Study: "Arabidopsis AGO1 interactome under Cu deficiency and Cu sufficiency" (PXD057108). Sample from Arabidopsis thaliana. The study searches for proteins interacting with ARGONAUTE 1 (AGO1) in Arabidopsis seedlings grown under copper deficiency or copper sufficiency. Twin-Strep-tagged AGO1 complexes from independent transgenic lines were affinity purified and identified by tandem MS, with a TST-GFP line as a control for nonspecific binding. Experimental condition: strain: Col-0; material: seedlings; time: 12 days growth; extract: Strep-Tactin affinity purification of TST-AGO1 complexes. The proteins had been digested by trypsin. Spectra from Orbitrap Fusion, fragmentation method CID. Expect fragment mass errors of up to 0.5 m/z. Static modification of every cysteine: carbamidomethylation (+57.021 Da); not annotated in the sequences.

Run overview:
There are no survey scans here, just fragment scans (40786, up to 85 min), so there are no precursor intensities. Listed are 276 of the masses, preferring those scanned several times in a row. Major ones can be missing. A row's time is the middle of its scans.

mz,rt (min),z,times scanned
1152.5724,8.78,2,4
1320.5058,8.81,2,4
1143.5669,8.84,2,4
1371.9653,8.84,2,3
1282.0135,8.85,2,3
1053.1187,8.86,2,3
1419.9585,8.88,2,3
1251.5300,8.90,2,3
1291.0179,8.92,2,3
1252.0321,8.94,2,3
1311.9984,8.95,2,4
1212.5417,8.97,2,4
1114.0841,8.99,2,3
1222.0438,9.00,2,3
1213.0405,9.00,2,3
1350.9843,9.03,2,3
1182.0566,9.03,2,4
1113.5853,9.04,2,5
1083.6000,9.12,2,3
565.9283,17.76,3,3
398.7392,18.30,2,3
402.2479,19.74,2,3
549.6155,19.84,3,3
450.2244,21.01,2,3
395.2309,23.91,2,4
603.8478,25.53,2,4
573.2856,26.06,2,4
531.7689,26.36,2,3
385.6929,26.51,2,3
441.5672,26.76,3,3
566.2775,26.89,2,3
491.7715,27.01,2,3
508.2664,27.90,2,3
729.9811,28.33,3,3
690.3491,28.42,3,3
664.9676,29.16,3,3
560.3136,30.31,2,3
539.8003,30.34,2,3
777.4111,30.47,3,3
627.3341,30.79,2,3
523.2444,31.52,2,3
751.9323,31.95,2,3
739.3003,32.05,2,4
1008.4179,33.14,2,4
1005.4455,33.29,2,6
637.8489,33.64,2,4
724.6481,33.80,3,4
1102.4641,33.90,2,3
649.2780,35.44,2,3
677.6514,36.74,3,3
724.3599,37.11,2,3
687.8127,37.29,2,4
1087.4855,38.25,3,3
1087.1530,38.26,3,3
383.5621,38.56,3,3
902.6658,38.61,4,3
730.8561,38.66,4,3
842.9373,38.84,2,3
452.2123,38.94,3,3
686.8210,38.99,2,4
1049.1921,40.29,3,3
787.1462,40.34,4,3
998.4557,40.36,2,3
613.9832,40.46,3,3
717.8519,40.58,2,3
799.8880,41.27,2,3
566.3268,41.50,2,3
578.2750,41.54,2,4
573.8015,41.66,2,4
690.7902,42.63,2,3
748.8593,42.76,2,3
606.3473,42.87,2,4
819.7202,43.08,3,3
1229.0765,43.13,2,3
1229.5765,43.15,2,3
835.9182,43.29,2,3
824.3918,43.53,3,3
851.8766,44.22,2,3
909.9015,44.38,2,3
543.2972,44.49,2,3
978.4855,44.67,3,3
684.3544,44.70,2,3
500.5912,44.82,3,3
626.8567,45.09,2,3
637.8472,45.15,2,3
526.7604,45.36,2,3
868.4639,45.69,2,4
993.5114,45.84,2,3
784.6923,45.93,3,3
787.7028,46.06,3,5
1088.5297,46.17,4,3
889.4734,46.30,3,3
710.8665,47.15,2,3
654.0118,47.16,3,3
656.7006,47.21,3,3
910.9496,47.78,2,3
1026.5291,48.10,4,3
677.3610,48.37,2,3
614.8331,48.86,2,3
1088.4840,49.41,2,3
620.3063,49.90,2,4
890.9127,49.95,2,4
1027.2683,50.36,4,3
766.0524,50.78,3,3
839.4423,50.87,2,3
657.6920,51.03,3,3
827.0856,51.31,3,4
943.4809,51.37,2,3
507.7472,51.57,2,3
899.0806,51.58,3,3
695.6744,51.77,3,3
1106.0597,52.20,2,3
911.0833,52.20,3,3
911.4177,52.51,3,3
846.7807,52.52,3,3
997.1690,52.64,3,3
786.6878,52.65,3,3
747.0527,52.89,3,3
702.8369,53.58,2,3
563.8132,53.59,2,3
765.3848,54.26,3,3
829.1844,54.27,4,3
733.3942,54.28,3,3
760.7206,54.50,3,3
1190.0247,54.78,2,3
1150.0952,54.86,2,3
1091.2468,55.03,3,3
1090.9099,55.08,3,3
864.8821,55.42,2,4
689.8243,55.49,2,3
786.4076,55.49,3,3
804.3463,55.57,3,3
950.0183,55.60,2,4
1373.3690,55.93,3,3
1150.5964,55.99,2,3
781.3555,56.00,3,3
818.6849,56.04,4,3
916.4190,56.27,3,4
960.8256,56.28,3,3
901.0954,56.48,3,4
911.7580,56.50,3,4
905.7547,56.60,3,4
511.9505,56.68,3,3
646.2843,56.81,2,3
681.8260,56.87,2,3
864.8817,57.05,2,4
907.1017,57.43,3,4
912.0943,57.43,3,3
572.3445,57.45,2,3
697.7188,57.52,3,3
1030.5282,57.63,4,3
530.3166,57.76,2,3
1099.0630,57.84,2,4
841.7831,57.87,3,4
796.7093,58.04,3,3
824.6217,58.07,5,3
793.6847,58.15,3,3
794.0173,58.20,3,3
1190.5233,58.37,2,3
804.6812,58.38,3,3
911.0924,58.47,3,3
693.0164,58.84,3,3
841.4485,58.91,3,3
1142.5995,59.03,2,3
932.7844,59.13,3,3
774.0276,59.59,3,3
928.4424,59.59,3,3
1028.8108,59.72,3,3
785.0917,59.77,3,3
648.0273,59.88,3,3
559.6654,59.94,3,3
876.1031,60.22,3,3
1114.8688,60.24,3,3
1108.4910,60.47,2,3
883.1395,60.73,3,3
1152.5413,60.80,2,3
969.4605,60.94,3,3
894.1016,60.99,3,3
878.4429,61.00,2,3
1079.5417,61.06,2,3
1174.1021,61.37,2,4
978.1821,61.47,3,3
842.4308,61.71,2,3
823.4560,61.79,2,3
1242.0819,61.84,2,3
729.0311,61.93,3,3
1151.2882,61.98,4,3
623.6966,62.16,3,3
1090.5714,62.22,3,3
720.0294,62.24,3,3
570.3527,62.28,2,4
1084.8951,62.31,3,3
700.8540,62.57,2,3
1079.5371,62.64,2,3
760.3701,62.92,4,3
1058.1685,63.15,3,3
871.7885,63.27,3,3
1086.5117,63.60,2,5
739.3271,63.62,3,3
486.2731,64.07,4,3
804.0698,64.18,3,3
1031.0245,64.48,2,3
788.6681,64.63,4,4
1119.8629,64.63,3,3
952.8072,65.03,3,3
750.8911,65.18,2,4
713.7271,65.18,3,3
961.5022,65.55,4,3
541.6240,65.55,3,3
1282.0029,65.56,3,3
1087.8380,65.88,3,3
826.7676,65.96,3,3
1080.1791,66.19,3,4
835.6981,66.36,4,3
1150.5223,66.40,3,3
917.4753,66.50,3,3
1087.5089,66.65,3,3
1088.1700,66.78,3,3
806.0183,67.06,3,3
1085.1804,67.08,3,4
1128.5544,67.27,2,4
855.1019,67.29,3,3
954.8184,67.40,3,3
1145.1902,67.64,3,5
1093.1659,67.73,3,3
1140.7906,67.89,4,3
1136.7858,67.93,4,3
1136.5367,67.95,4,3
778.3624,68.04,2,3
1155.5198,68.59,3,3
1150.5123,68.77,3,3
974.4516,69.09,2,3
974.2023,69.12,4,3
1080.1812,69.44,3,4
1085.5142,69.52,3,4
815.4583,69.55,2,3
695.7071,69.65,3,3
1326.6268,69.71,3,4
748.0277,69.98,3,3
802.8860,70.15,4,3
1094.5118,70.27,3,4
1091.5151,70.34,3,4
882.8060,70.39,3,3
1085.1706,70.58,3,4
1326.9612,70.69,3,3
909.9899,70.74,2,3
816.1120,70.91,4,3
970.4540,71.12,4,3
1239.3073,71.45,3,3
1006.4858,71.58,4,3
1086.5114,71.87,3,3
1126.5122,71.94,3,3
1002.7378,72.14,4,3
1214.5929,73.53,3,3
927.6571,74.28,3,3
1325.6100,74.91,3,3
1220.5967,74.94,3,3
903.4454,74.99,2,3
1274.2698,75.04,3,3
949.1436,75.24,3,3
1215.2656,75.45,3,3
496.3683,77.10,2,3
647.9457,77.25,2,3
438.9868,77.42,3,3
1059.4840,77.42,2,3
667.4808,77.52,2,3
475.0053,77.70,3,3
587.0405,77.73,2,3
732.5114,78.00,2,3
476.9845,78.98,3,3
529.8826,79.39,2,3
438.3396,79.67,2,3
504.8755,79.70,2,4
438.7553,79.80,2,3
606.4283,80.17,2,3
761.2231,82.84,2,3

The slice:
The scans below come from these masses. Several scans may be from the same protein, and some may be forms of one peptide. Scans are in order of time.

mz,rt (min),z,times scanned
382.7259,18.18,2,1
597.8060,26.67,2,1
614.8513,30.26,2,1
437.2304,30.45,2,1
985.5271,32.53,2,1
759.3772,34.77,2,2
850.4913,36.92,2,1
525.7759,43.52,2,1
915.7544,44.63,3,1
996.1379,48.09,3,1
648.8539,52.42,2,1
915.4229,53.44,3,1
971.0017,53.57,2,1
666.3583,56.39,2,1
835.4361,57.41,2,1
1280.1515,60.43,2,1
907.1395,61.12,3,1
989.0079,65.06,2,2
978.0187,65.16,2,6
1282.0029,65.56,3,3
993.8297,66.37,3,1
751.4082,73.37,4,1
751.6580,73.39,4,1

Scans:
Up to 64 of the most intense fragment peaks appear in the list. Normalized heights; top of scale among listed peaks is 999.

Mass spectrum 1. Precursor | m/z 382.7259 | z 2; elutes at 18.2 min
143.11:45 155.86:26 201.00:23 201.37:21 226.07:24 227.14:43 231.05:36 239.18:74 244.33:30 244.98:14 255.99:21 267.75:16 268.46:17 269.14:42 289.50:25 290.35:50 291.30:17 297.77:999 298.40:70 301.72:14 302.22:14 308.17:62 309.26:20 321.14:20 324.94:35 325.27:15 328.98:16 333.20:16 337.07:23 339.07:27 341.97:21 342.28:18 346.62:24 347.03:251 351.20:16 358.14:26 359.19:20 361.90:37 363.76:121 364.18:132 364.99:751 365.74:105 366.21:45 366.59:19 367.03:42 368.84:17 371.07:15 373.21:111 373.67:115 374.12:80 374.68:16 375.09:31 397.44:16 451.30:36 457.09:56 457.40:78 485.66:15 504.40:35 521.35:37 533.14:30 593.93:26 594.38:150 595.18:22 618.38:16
Suggested sequence: GIHVNPK - 98%
Source protein: Polyadenylation and cleavage factor homolog 4 (PCFS4, Q0WPF2)
Assignments: 244.33 y2+ | 457.40 y4+ | 594.38 y5+ | 297.77 y5++ | 308.17 b3+ | 521.35 b5+ | 227.14 y2-NH3+ | 143.11 a2+ | 373.67 prec-H2O++

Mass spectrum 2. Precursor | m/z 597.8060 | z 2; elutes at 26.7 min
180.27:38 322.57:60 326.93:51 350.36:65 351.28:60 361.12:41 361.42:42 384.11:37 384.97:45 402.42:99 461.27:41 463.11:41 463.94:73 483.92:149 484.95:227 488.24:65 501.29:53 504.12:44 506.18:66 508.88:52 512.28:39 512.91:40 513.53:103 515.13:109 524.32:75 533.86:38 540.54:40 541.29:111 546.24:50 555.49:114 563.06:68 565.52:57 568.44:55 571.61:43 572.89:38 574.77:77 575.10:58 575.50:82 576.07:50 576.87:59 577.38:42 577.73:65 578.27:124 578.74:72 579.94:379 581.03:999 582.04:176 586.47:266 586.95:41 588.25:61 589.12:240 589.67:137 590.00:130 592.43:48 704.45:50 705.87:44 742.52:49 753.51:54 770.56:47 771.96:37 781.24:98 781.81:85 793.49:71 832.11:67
Suggested sequence: not identified

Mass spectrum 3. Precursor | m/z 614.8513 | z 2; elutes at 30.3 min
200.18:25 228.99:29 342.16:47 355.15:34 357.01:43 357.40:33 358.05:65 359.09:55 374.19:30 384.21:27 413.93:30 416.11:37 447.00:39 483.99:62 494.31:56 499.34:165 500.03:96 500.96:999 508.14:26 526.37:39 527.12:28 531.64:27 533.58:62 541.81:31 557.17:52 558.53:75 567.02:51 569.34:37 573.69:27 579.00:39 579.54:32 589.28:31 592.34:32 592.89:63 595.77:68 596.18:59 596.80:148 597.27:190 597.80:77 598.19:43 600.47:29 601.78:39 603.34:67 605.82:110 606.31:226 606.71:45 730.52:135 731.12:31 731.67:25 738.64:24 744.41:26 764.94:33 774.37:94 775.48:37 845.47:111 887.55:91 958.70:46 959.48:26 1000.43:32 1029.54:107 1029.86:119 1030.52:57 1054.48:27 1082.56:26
Suggested sequence: AKAIDNAEGLVK - 99%
Source protein: Dihydrolipoyl dehydrogenase 1, mitochondrial (LPD1, Q9M5K3)
Assignments: 730.52 y7+ | 845.47 y8+ | 958.70 y9+ | 1029.86 y10+ | 200.18 b2+ | 384.21 b4+ | 499.34 b5+ | 1082.56 b11+ | 605.82 prec-H2O++

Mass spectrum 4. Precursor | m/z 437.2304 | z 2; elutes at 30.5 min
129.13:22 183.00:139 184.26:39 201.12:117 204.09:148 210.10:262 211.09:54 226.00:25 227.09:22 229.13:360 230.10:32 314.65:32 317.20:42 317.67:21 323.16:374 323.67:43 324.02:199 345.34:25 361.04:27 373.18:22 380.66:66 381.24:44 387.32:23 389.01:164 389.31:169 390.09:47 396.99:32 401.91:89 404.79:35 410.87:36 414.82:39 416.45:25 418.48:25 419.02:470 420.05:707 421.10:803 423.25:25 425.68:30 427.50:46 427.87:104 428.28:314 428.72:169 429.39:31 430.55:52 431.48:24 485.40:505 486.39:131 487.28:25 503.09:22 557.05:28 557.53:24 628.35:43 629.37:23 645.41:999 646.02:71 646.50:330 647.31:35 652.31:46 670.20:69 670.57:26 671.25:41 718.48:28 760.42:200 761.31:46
Suggested sequence: LDCPAIGK - 99%
Source protein: Heat shock 70 kDa protein 7, chloroplastic (HSP70-7, Q9LTX9)
Assignments: 204.09 y2+ | 317.20 y3+ | 485.40 y5+ | 645.41 y6+ | 323.16 y6++ | 760.42 y7+ | 229.13 b2+ | 389.31 b3+ | 129.13 y1-H2O+ | 628.35 y6-NH3+ | 652.31 b6-H2O+ | 201.12 a2+ | 428.28 prec-H2O++ | 629.37 y6-NH3+ isotope | 761.31 y7+ isotope

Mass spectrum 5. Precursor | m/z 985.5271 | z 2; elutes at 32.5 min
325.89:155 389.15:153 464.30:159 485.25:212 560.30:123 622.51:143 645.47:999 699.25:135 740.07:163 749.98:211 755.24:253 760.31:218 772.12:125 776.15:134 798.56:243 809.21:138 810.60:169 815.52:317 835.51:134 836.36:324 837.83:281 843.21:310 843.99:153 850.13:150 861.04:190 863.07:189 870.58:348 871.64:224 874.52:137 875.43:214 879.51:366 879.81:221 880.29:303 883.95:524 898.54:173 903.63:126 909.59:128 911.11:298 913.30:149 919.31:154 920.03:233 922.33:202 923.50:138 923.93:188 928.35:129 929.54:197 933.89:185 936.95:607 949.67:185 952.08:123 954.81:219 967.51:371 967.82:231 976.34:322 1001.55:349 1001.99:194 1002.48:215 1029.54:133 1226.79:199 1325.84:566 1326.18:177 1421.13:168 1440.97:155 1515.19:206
Suggested sequence: VIKDENGNVKLDCPAIGK - 99%
Source protein: Heat shock 70 kDa protein 7, chloroplastic (HSP70-7, Q9LTX9)
Assignments: 645.47 y6+ | 1001.55 y9+ | 815.52 y15++ | 879.51 y16++ | 870.58 b8+ | 1325.84 b12+ | 976.34 prec-H2O++ | 871.64 b8+ isotope

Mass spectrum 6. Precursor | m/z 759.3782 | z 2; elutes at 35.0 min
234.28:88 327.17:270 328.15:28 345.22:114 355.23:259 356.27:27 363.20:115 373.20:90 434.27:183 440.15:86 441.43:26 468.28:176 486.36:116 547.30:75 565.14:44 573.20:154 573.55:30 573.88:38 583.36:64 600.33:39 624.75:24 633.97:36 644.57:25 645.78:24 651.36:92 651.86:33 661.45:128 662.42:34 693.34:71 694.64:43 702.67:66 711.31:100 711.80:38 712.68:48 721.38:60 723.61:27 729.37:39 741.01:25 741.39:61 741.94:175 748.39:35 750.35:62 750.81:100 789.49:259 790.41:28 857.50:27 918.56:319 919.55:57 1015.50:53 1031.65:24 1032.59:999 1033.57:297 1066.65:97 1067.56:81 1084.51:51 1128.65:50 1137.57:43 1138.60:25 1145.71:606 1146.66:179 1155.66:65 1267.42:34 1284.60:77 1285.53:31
Suggested sequence: ESGVINEQNLAESK - 50%; ESGVINEQNIAESK - 50%
These differ only by I and L, which have the same mass.
Source protein: ATP synthase subunit beta, chloroplastic (atpB, P19366)
Assignments (top candidate): 234.28 y2+ | 363.20 y3+ | 434.27 y4+ | 547.30 y5+ | 661.45 y6+ | 789.49 y7+ | 918.56 y8+ | 1032.59 y9+ | 1145.71 y10+ | 573.55 y10++ | 651.36 y12++ | 373.20 b4+ | 486.36 b5+ | 600.33 b6+ | 729.37 b7+ | 857.50 b8+ | 1084.51 b10+ | 1155.66 b11+ | 1284.60 b12+ | 1015.50 y9-NH3+ | 1128.65 y10-NH3+ | 355.23 b4-H2O+ | 468.28 b5-H2O+ | 583.36 b6-NH3+ | 1066.65 b10-H2O+ | 1137.57 b11-H2O+ | 345.22 a4+ or y3-H2O+ | 662.42 y6+ isotope | 790.41 y7+ isotope | 919.55 y8+ isotope | 1033.57 y9+ isotope | 1146.66 y10+ isotope | 1285.53 b12+ isotope

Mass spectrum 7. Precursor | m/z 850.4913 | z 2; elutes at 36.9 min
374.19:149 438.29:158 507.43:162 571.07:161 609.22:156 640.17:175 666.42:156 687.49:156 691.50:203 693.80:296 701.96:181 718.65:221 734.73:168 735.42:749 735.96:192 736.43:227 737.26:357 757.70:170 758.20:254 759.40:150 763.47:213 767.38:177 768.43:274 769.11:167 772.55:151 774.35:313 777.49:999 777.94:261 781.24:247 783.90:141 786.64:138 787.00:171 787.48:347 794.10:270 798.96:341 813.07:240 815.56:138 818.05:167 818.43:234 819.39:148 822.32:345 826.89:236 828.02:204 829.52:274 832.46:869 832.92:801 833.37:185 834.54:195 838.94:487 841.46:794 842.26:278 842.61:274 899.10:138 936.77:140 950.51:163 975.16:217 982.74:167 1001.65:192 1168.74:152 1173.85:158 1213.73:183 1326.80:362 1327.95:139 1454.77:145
Suggested sequence: ANLSSVQIDRELKVK - 98%
Source protein: Magnesium-chelatase subunit ChlI-1, chloroplastic (CHLI1, P16127)
Assignments: 374.19 y3+ | 772.55 y6+ | 758.20 y13++ | 1213.73 b11+ | 1326.80 b12+ | 1454.77 b13+ | 777.49 b14++ | 841.46 prec-H2O++ | 1327.95 b12+ isotope

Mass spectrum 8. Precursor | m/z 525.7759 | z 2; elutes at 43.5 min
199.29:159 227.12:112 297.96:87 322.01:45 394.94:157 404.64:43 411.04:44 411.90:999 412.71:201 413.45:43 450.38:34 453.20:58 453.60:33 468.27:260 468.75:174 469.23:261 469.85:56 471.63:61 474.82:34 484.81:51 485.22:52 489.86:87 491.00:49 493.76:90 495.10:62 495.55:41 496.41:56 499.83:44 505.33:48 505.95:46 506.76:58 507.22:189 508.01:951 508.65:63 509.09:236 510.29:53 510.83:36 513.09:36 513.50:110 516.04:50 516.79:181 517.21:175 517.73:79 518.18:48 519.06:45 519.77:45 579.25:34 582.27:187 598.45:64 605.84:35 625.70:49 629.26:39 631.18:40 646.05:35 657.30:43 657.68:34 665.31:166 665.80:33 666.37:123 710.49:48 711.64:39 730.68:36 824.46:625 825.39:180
Suggested sequence: LLNQEMFR - 99%
Source protein: KH domain-containing protein At2g38610 (At2g38610, Q9ZVI3)
Assignments: 453.20 y3+ | 582.27 y4+ | 824.46 y6+ | 227.12 b2+ | 469.23 b4+ | 598.45 b5+ | 199.29 a2+ | 516.79 prec-H2O++ | 825.39 y6+ isotope

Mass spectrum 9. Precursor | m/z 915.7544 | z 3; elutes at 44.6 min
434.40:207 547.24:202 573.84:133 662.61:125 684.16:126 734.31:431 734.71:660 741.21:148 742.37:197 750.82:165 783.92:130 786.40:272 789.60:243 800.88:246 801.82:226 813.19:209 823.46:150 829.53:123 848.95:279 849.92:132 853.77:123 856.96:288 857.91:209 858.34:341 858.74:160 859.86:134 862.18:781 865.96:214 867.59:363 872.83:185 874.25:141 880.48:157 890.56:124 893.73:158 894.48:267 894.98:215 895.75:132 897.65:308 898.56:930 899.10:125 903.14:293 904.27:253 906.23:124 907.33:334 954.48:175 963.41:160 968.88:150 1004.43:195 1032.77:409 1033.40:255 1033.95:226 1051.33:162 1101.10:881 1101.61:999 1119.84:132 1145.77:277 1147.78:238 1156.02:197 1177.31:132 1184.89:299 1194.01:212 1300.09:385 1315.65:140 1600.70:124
Suggested sequence: unassigned

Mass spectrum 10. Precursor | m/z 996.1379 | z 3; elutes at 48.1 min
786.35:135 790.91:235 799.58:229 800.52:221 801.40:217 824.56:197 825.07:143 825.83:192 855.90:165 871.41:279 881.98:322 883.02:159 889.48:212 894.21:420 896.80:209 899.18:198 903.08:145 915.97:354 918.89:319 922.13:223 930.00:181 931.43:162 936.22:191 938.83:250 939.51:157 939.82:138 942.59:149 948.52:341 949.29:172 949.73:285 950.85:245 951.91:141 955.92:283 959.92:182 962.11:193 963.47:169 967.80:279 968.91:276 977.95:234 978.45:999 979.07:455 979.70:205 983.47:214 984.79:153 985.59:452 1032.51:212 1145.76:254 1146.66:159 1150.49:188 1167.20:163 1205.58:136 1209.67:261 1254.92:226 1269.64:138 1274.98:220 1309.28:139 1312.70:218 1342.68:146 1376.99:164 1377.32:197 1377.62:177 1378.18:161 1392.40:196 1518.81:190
Suggested sequence: unknown

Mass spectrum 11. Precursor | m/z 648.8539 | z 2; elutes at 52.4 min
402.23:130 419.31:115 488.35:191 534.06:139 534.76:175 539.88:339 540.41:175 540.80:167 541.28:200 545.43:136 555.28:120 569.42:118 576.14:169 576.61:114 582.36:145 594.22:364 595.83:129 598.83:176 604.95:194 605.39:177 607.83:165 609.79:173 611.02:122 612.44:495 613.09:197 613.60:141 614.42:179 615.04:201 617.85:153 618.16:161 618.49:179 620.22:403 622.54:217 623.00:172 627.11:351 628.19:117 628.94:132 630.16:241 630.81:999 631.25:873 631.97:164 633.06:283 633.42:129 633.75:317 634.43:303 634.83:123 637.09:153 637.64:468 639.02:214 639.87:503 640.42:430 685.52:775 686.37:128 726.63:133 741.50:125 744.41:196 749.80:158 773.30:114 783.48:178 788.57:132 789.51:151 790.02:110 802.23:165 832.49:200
Suggested sequence: VTTYFPSVNLR - 90%
Source protein: Protein MANNAN SYNTHESIS-RELATED 2 (MSR2, Q0WPA5)
Assignments: 402.23 y3+ | 685.52 y6+ | 832.49 y7+ | 612.44 b5+ | 639.87 prec-H2O++ | 686.37 y6+ isotope

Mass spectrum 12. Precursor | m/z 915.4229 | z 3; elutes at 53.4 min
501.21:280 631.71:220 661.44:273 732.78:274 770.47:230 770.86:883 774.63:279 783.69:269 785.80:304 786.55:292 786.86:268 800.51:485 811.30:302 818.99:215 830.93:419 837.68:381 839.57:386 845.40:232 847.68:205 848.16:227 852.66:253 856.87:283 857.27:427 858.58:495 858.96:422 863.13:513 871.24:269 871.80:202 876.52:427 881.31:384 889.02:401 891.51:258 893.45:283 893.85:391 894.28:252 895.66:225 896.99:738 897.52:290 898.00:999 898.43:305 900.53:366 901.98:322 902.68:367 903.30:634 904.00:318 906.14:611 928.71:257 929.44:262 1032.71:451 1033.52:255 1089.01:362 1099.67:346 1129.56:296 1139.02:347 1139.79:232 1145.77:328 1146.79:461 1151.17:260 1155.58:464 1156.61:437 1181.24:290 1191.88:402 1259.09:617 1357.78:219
Suggested sequence: EGNDLYM[Oxidation]EMKESGVINEQNLAESK - 35%; EGNDLYM[Oxidation]EMKESGVINEQNIAESK - 35%; EGNDLYMEM[Oxidation]KESGVINEQNLAESK - 20%
Source protein: ATP synthase subunit beta, chloroplastic (atpB, P19366)
Assignments (top candidate): 661.44 y6+ | 1032.71 y9+ | 1145.77 y10+ | 889.02 y16++ | 800.51 b14++ | 857.27 b15++ | 1099.67 b19++ | 1191.88 b21++ | 501.21 a5+ | 1033.52 y9+ isotope

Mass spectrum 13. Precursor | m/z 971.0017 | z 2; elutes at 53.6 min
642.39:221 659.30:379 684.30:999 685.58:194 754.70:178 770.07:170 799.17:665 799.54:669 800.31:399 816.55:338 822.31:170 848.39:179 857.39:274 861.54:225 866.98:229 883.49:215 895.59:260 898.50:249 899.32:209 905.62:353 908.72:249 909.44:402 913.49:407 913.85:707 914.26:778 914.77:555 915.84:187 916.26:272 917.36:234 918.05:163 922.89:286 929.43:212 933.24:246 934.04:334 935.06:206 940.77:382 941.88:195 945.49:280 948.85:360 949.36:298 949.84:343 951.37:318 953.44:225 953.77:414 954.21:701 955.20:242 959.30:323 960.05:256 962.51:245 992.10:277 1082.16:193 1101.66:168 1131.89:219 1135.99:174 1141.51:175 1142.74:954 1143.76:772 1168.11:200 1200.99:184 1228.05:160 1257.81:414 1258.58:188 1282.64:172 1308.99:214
Suggested sequence: DRVTPDDVATVIPNCLR - 90%
Source protein: Magnesium-chelatase subunit ChlI-1, chloroplastic (CHLI1, P16127)
Assignments: 659.30 y5+ | 1142.74 y10+ | 1257.81 y11+ | 913.85 y16++ | 684.30 b6+ | 799.54 b7+ | 898.50 b8+ | 1282.64 b12+ | 1143.76 y10+ isotope

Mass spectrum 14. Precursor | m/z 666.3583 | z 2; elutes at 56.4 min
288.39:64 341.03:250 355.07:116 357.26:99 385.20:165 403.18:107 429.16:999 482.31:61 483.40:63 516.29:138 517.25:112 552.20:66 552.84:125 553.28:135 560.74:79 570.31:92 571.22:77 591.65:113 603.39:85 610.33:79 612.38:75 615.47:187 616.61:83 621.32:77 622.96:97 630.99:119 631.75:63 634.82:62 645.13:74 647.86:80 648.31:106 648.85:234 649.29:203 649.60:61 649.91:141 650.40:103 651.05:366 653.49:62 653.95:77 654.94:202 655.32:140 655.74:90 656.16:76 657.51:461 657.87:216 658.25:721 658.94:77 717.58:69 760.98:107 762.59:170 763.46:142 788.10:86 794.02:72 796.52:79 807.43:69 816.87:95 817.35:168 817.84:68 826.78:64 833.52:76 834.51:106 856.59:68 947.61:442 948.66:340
Suggested sequence: GNNVNAFVLDLR - 99%
Source protein: Carboxyl-terminal-processing peptidase 2, chloroplastic (CTPA2, O23614)
Assignments: 288.39 y2+ | 403.18 y3+ | 516.29 y4+ | 615.47 y5+ | 762.59 y6+ | 833.52 y7+ | 947.61 y8+ | 385.20 b4+ | 570.31 b6+ | 717.58 b7+ | 482.31 b5-NH3+ | 552.20 b6-H2O+ | 553.28 b6-NH3+ | 357.26 a4+ | 657.51 prec-H2O++ | 658.25 prec-NH3++ | 616.61 y5+ isotope | 948.66 y8+ isotope

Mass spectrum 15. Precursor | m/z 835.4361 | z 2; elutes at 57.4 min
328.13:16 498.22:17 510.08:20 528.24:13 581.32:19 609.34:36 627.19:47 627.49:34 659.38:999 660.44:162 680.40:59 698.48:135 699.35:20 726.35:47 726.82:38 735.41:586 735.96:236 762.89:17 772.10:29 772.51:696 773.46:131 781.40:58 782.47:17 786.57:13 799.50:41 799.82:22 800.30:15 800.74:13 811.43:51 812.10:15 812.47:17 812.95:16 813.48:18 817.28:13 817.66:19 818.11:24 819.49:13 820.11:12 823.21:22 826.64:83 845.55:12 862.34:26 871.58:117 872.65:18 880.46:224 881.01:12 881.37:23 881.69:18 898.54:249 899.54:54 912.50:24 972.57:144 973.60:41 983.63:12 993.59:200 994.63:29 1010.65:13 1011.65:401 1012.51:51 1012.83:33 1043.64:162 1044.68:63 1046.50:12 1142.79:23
Against scan 13, this peptide measures about 271.13 Da lighter. Shared peaks include that scan's y5+ and y10+. Moved by the same mass: that scan's b8+ to 627.49 (b6+ here), b12+ to 1011.65 (b10+ here).
Suggested sequence: VTPDDVATVIPNCLR - 99%
Source protein: Magnesium-chelatase subunit ChlI-1, chloroplastic (CHLI1, P16127)
Assignments: 659.38 y5+ | 772.51 y6+ | 871.58 y7+ | 972.57 y8+ | 1043.64 y9+ | 1142.79 y10+ | 735.41 y13++ | 627.49 b6+ | 698.48 b7+ | 799.50 b8+ | 898.54 b9+ | 1011.65 b10+ | 609.34 b6-H2O+ | 680.40 b7-H2O+ | 781.40 b8-H2O+ | 880.46 b9-H2O+ | 993.59 b10-H2O+ | 826.64 prec-H2O++ | 660.44 y5+ isotope | 699.35 b7+ isotope | 773.46 y6+ isotope | 782.47 b8-H2O+ isotope | 872.65 y7+ isotope | 899.54 b9+ isotope | 973.60 y8+ isotope | 1012.51 b10+ isotope | 1044.68 y9+ isotope

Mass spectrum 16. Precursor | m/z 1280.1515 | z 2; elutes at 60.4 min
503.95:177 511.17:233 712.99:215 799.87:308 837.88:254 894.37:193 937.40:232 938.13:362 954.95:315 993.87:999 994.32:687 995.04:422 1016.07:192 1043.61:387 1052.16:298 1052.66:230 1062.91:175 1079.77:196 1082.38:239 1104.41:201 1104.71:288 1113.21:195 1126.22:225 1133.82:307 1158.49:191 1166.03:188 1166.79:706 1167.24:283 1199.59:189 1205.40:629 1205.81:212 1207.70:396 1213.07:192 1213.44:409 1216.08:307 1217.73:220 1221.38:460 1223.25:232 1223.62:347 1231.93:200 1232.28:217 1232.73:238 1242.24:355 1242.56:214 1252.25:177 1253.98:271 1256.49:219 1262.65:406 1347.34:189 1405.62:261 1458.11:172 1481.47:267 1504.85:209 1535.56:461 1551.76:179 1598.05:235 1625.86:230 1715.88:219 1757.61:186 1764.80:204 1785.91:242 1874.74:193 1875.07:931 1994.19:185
Suggested sequence: INMVDLPLGATEDRVCGTIDIEK - 90%
Source protein: Magnesium-chelatase subunit ChlI-1, chloroplastic (CHLI1, P16127) (or a close relative)
Assignments: 1535.56 y13+ | 937.40 y17++ | 993.87 y18++ | 1166.79 y21++ | 1223.62 y22++

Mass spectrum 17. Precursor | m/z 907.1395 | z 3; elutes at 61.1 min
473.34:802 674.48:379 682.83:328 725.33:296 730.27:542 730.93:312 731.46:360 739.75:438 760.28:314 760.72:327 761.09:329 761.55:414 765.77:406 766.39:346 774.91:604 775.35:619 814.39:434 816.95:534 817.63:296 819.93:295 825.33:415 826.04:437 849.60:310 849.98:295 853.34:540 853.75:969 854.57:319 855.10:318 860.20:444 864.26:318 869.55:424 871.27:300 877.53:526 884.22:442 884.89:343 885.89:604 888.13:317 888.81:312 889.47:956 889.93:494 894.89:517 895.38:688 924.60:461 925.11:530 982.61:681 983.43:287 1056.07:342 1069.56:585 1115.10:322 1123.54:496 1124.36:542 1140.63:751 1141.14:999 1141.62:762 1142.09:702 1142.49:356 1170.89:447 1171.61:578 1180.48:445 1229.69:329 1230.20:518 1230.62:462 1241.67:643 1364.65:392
Suggested sequence: GVRDIYDTDGSNAIATSEPLAVLVNK with an M+1 precursor - 40%
Source protein: Carboxyl-terminal-processing peptidase 2, chloroplastic (CTPA2, O23614), if the peptide is right
Assignments: 473.34 y4+ | 982.61 y9+ | 1069.56 y10+ | 1241.67 y12+ | 1364.65 b13+ | 682.83 b13++ | 775.35 b15++ | 825.33 b16++ | 1123.54 b22++ | 1229.69 b24++ | 983.43 y9+ isotope

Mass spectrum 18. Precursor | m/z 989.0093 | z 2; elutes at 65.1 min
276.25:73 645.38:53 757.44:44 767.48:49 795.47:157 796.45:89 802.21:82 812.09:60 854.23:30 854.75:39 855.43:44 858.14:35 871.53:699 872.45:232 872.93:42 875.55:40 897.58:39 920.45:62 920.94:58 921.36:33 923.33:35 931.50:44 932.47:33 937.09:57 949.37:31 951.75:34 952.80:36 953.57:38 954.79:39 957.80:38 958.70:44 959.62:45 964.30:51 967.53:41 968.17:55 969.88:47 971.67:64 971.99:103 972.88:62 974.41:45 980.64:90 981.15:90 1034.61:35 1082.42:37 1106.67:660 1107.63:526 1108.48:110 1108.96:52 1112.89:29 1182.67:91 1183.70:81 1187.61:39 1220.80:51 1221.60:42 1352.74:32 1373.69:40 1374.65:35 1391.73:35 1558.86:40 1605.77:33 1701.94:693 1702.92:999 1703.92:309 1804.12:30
Suggested sequence: no reliable match

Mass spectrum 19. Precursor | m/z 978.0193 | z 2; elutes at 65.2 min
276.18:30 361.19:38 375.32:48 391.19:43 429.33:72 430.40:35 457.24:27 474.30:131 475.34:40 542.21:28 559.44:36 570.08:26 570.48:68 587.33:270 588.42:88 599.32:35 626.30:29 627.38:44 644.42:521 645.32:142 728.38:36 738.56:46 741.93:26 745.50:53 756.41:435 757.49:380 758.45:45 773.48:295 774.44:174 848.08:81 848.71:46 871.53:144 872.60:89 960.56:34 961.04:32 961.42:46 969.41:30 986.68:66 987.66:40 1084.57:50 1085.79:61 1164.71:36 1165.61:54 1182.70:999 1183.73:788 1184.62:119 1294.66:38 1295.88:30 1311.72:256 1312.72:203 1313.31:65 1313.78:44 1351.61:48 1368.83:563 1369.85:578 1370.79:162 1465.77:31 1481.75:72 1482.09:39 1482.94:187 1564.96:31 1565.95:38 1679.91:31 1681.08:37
Suggested sequence: IFNVLGEPVDNLGPVDTR - 99%
Source protein: ATP synthase subunit beta, chloroplastic (atpB, P19366)
Assignments: 276.18 y2+ | 391.19 y3+ | 757.49 y7+ | 871.53 y8+ | 986.68 y9+ | 1182.70 y11+ | 1368.83 y13+ | 1481.75 y14+ | 848.08 y16++ | 375.32 b3+ | 474.30 b4+ | 773.48 b7+ | 1084.57 b10+ | 1465.77 b14+ | 1564.96 b15+ | 1679.91 b16+ | 1164.71 y11-H2O+ | 1165.61 y11-NH3+ | 457.24 b4-NH3+ | 570.48 b5-NH3+ | 756.41 b7-NH3+ | 559.44 a5+ | 745.50 a7+ | 587.33 y5+ or b5+ | 644.42 y6+ or b6+ | 1311.72 y12+ or b12+ | 475.34 b4+ isotope | 758.45 y7+ isotope | 774.44 b7+ isotope | 872.60 y8+ isotope | 987.66 y9+ isotope | 1183.73 y11+ isotope | 1369.85 y13+ isotope | 1681.08 b16+ isotope

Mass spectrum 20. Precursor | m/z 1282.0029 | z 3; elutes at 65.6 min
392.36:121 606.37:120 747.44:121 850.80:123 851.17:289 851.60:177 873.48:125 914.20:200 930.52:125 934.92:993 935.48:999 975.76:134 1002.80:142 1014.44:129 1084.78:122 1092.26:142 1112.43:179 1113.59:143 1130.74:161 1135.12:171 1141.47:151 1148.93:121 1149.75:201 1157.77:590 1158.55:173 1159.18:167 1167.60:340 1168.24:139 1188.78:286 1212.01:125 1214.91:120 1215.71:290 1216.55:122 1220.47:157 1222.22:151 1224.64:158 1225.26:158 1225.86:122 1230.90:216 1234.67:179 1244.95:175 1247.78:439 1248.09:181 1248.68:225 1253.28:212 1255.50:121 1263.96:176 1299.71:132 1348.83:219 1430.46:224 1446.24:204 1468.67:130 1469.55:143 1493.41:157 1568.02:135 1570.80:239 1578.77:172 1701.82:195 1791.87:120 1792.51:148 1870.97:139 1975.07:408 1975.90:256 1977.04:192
Suggested sequence: KGSITSIQAVYVPADDLTDPAPATTFAHLDATTVLSR with an M+1 precursor - 30%
Source protein: ATP synthase subunit beta, chloroplastic (atpB, P19366), if the peptide is right
Assignments: 747.44 y7+ | 975.76 y9+ | 851.17 y16++ | 935.48 y18++ | 1214.91 y23++ | 1578.77 y30++ | 1247.78 b12+ | 930.52 b18++ | 1975.07 b19+ | 1791.87 b35++ | 1130.74 b11-H2O+ | 1975.90 b19+ isotope

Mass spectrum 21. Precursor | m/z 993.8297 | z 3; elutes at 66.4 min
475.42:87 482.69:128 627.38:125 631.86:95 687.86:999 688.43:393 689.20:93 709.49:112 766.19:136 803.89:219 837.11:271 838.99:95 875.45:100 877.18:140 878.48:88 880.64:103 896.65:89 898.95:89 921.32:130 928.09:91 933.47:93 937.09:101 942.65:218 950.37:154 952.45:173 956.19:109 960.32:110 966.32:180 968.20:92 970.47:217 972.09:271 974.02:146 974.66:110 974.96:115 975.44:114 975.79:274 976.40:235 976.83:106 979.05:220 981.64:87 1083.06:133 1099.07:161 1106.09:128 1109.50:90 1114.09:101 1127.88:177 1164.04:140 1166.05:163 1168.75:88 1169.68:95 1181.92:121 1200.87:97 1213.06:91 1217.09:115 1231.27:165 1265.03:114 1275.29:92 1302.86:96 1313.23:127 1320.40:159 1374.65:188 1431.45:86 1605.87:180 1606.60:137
Suggested sequence: VLASSVGLVSSNSEFGAPPFDSIQDVNSR - 60%
Source protein: Polyadenylation and cleavage factor homolog 4 (PCFS4, Q0WPF2), if the peptide is right
Assignments: 475.42 y4+ | 1374.65 y12+ | 687.86 y12++ | 933.47 y17++ | 1605.87 b17+ | 974.02 b20++ | 1302.86 b26++ | 709.49 b8-H2O+

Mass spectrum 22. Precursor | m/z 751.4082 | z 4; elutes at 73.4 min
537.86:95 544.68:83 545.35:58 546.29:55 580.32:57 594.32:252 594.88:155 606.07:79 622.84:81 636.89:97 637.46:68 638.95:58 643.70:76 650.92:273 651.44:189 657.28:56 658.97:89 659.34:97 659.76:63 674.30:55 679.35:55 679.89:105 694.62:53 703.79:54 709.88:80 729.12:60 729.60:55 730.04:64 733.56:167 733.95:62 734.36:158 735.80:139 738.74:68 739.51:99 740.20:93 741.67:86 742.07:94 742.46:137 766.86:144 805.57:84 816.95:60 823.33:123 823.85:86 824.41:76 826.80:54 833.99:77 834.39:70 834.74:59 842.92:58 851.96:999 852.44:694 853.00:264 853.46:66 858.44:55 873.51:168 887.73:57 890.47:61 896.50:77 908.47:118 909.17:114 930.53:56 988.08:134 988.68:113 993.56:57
Suggested sequence: YKELQDIIAILGLDELSEEDRLTVAR - 90%
Source protein: ATP synthase subunit beta, chloroplastic (atpB, P19366)
Assignments: 766.86 y13++ | 823.33 y14++ | 851.96 y15++ | 908.47 y16++ | 890.47 b7+ | 537.86 b9++ | 594.32 b10++ | 650.92 b11++

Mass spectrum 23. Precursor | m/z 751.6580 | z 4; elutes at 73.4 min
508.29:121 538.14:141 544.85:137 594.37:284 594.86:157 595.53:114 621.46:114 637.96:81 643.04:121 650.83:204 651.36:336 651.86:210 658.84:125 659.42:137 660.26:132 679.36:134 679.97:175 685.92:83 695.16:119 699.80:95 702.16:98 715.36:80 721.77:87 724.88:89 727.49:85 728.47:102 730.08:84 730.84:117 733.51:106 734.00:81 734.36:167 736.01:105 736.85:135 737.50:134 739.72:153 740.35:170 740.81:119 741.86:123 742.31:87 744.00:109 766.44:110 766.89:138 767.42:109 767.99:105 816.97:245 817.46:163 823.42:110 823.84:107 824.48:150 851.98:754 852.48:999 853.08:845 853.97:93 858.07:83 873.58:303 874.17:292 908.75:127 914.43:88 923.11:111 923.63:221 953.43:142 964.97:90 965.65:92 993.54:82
Suggested sequence: YKELQDIIAILGLDELSEEDRLTVAR with an M+1 precursor - 85%
Source protein: ATP synthase subunit beta, chloroplastic (atpB, P19366)
Assignments: 715.36 y6+ | 766.89 y13++ | 823.42 y14++ | 851.98 y15++ | 908.75 y16++ | 964.97 y17++ | 651.36 b11++ | 736.01 b13++ | 858.07 b15++ | 853.08 b22+++

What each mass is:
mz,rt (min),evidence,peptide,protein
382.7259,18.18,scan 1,GIHVNPK,PCFS4
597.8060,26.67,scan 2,unassigned,-
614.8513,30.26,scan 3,AKAIDNAEGLVK,LPD1
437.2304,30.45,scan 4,LDCPAIGK,HSP70-7
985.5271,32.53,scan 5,VIKDENGNVKLDCPAIGK,HSP70-7
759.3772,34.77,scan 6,ESGVINEQNLAESK (I or L uncertain),atpB
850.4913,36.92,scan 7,ANLSSVQIDRELKVK,CHLI1
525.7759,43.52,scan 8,LLNQEMFR,At2g38610
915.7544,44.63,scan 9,unassigned,-
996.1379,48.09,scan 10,unassigned,-
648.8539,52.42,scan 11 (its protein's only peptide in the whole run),VTTYFPSVNLR,MSR2 (rests on one peptide)
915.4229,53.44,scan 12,EGNDLYM[Oxidation]EMKESGVINEQNLAESK (site uncertain),atpB
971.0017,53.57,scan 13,DRVTPDDVATVIPNCLR,CHLI1
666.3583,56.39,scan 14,GNNVNAFVLDLR,CTPA2
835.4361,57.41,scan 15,VTPDDVATVIPNCLR,CHLI1
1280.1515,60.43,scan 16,INMVDLPLGATEDRVCGTIDIEK,CHLI1 (or a close relative)
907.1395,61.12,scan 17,GVRDIYDTDGSNAIATSEPLAVLVNK with an M+1 precursor (only a guess),"CTPA2, if the peptide is right"
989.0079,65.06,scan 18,unassigned,-
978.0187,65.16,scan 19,IFNVLGEPVDNLGPVDTR,atpB
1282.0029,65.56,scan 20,KGSITSIQAVYVPADDLTDPAPATTFAHLDATTVLSR with an M+1 precursor (only a guess),"atpB, if the peptide is right"
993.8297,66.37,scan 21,VLASSVGLVSSNSEFGAPPFDSIQDVNSR (uncertain),"PCFS4, if the peptide is right"
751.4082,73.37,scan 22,YKELQDIIAILGLDELSEEDRLTVAR,atpB
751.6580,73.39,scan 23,YKELQDIIAILGLDELSEEDRLTVAR with an M+1 precursor,atpB

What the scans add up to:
- Scans 4 and 5: 2 peptides of Heat shock 70 kDa protein 7, chloroplastic (HSP70-7, Q9LTX9). These scans cover residues 167-184 of its 718 residues.
- Scans 6, 12, 19, 22 and 23: 4 peptides of ATP synthase subunit beta, chloroplastic (atpB, P19366). These scans cover residues 110-127, 208-231 and 398-423 of its 498 residues. Scan 20 may belong here too.
- Scans 7, 13, 15 and 16: 4 peptides of Magnesium-chelatase subunit ChlI-1, chloroplastic (CHLI1, P16127). These scans cover residues 178-200, 335-349 and 382-398 of its 424 residues. 1 of the peptides could also come from a close relative.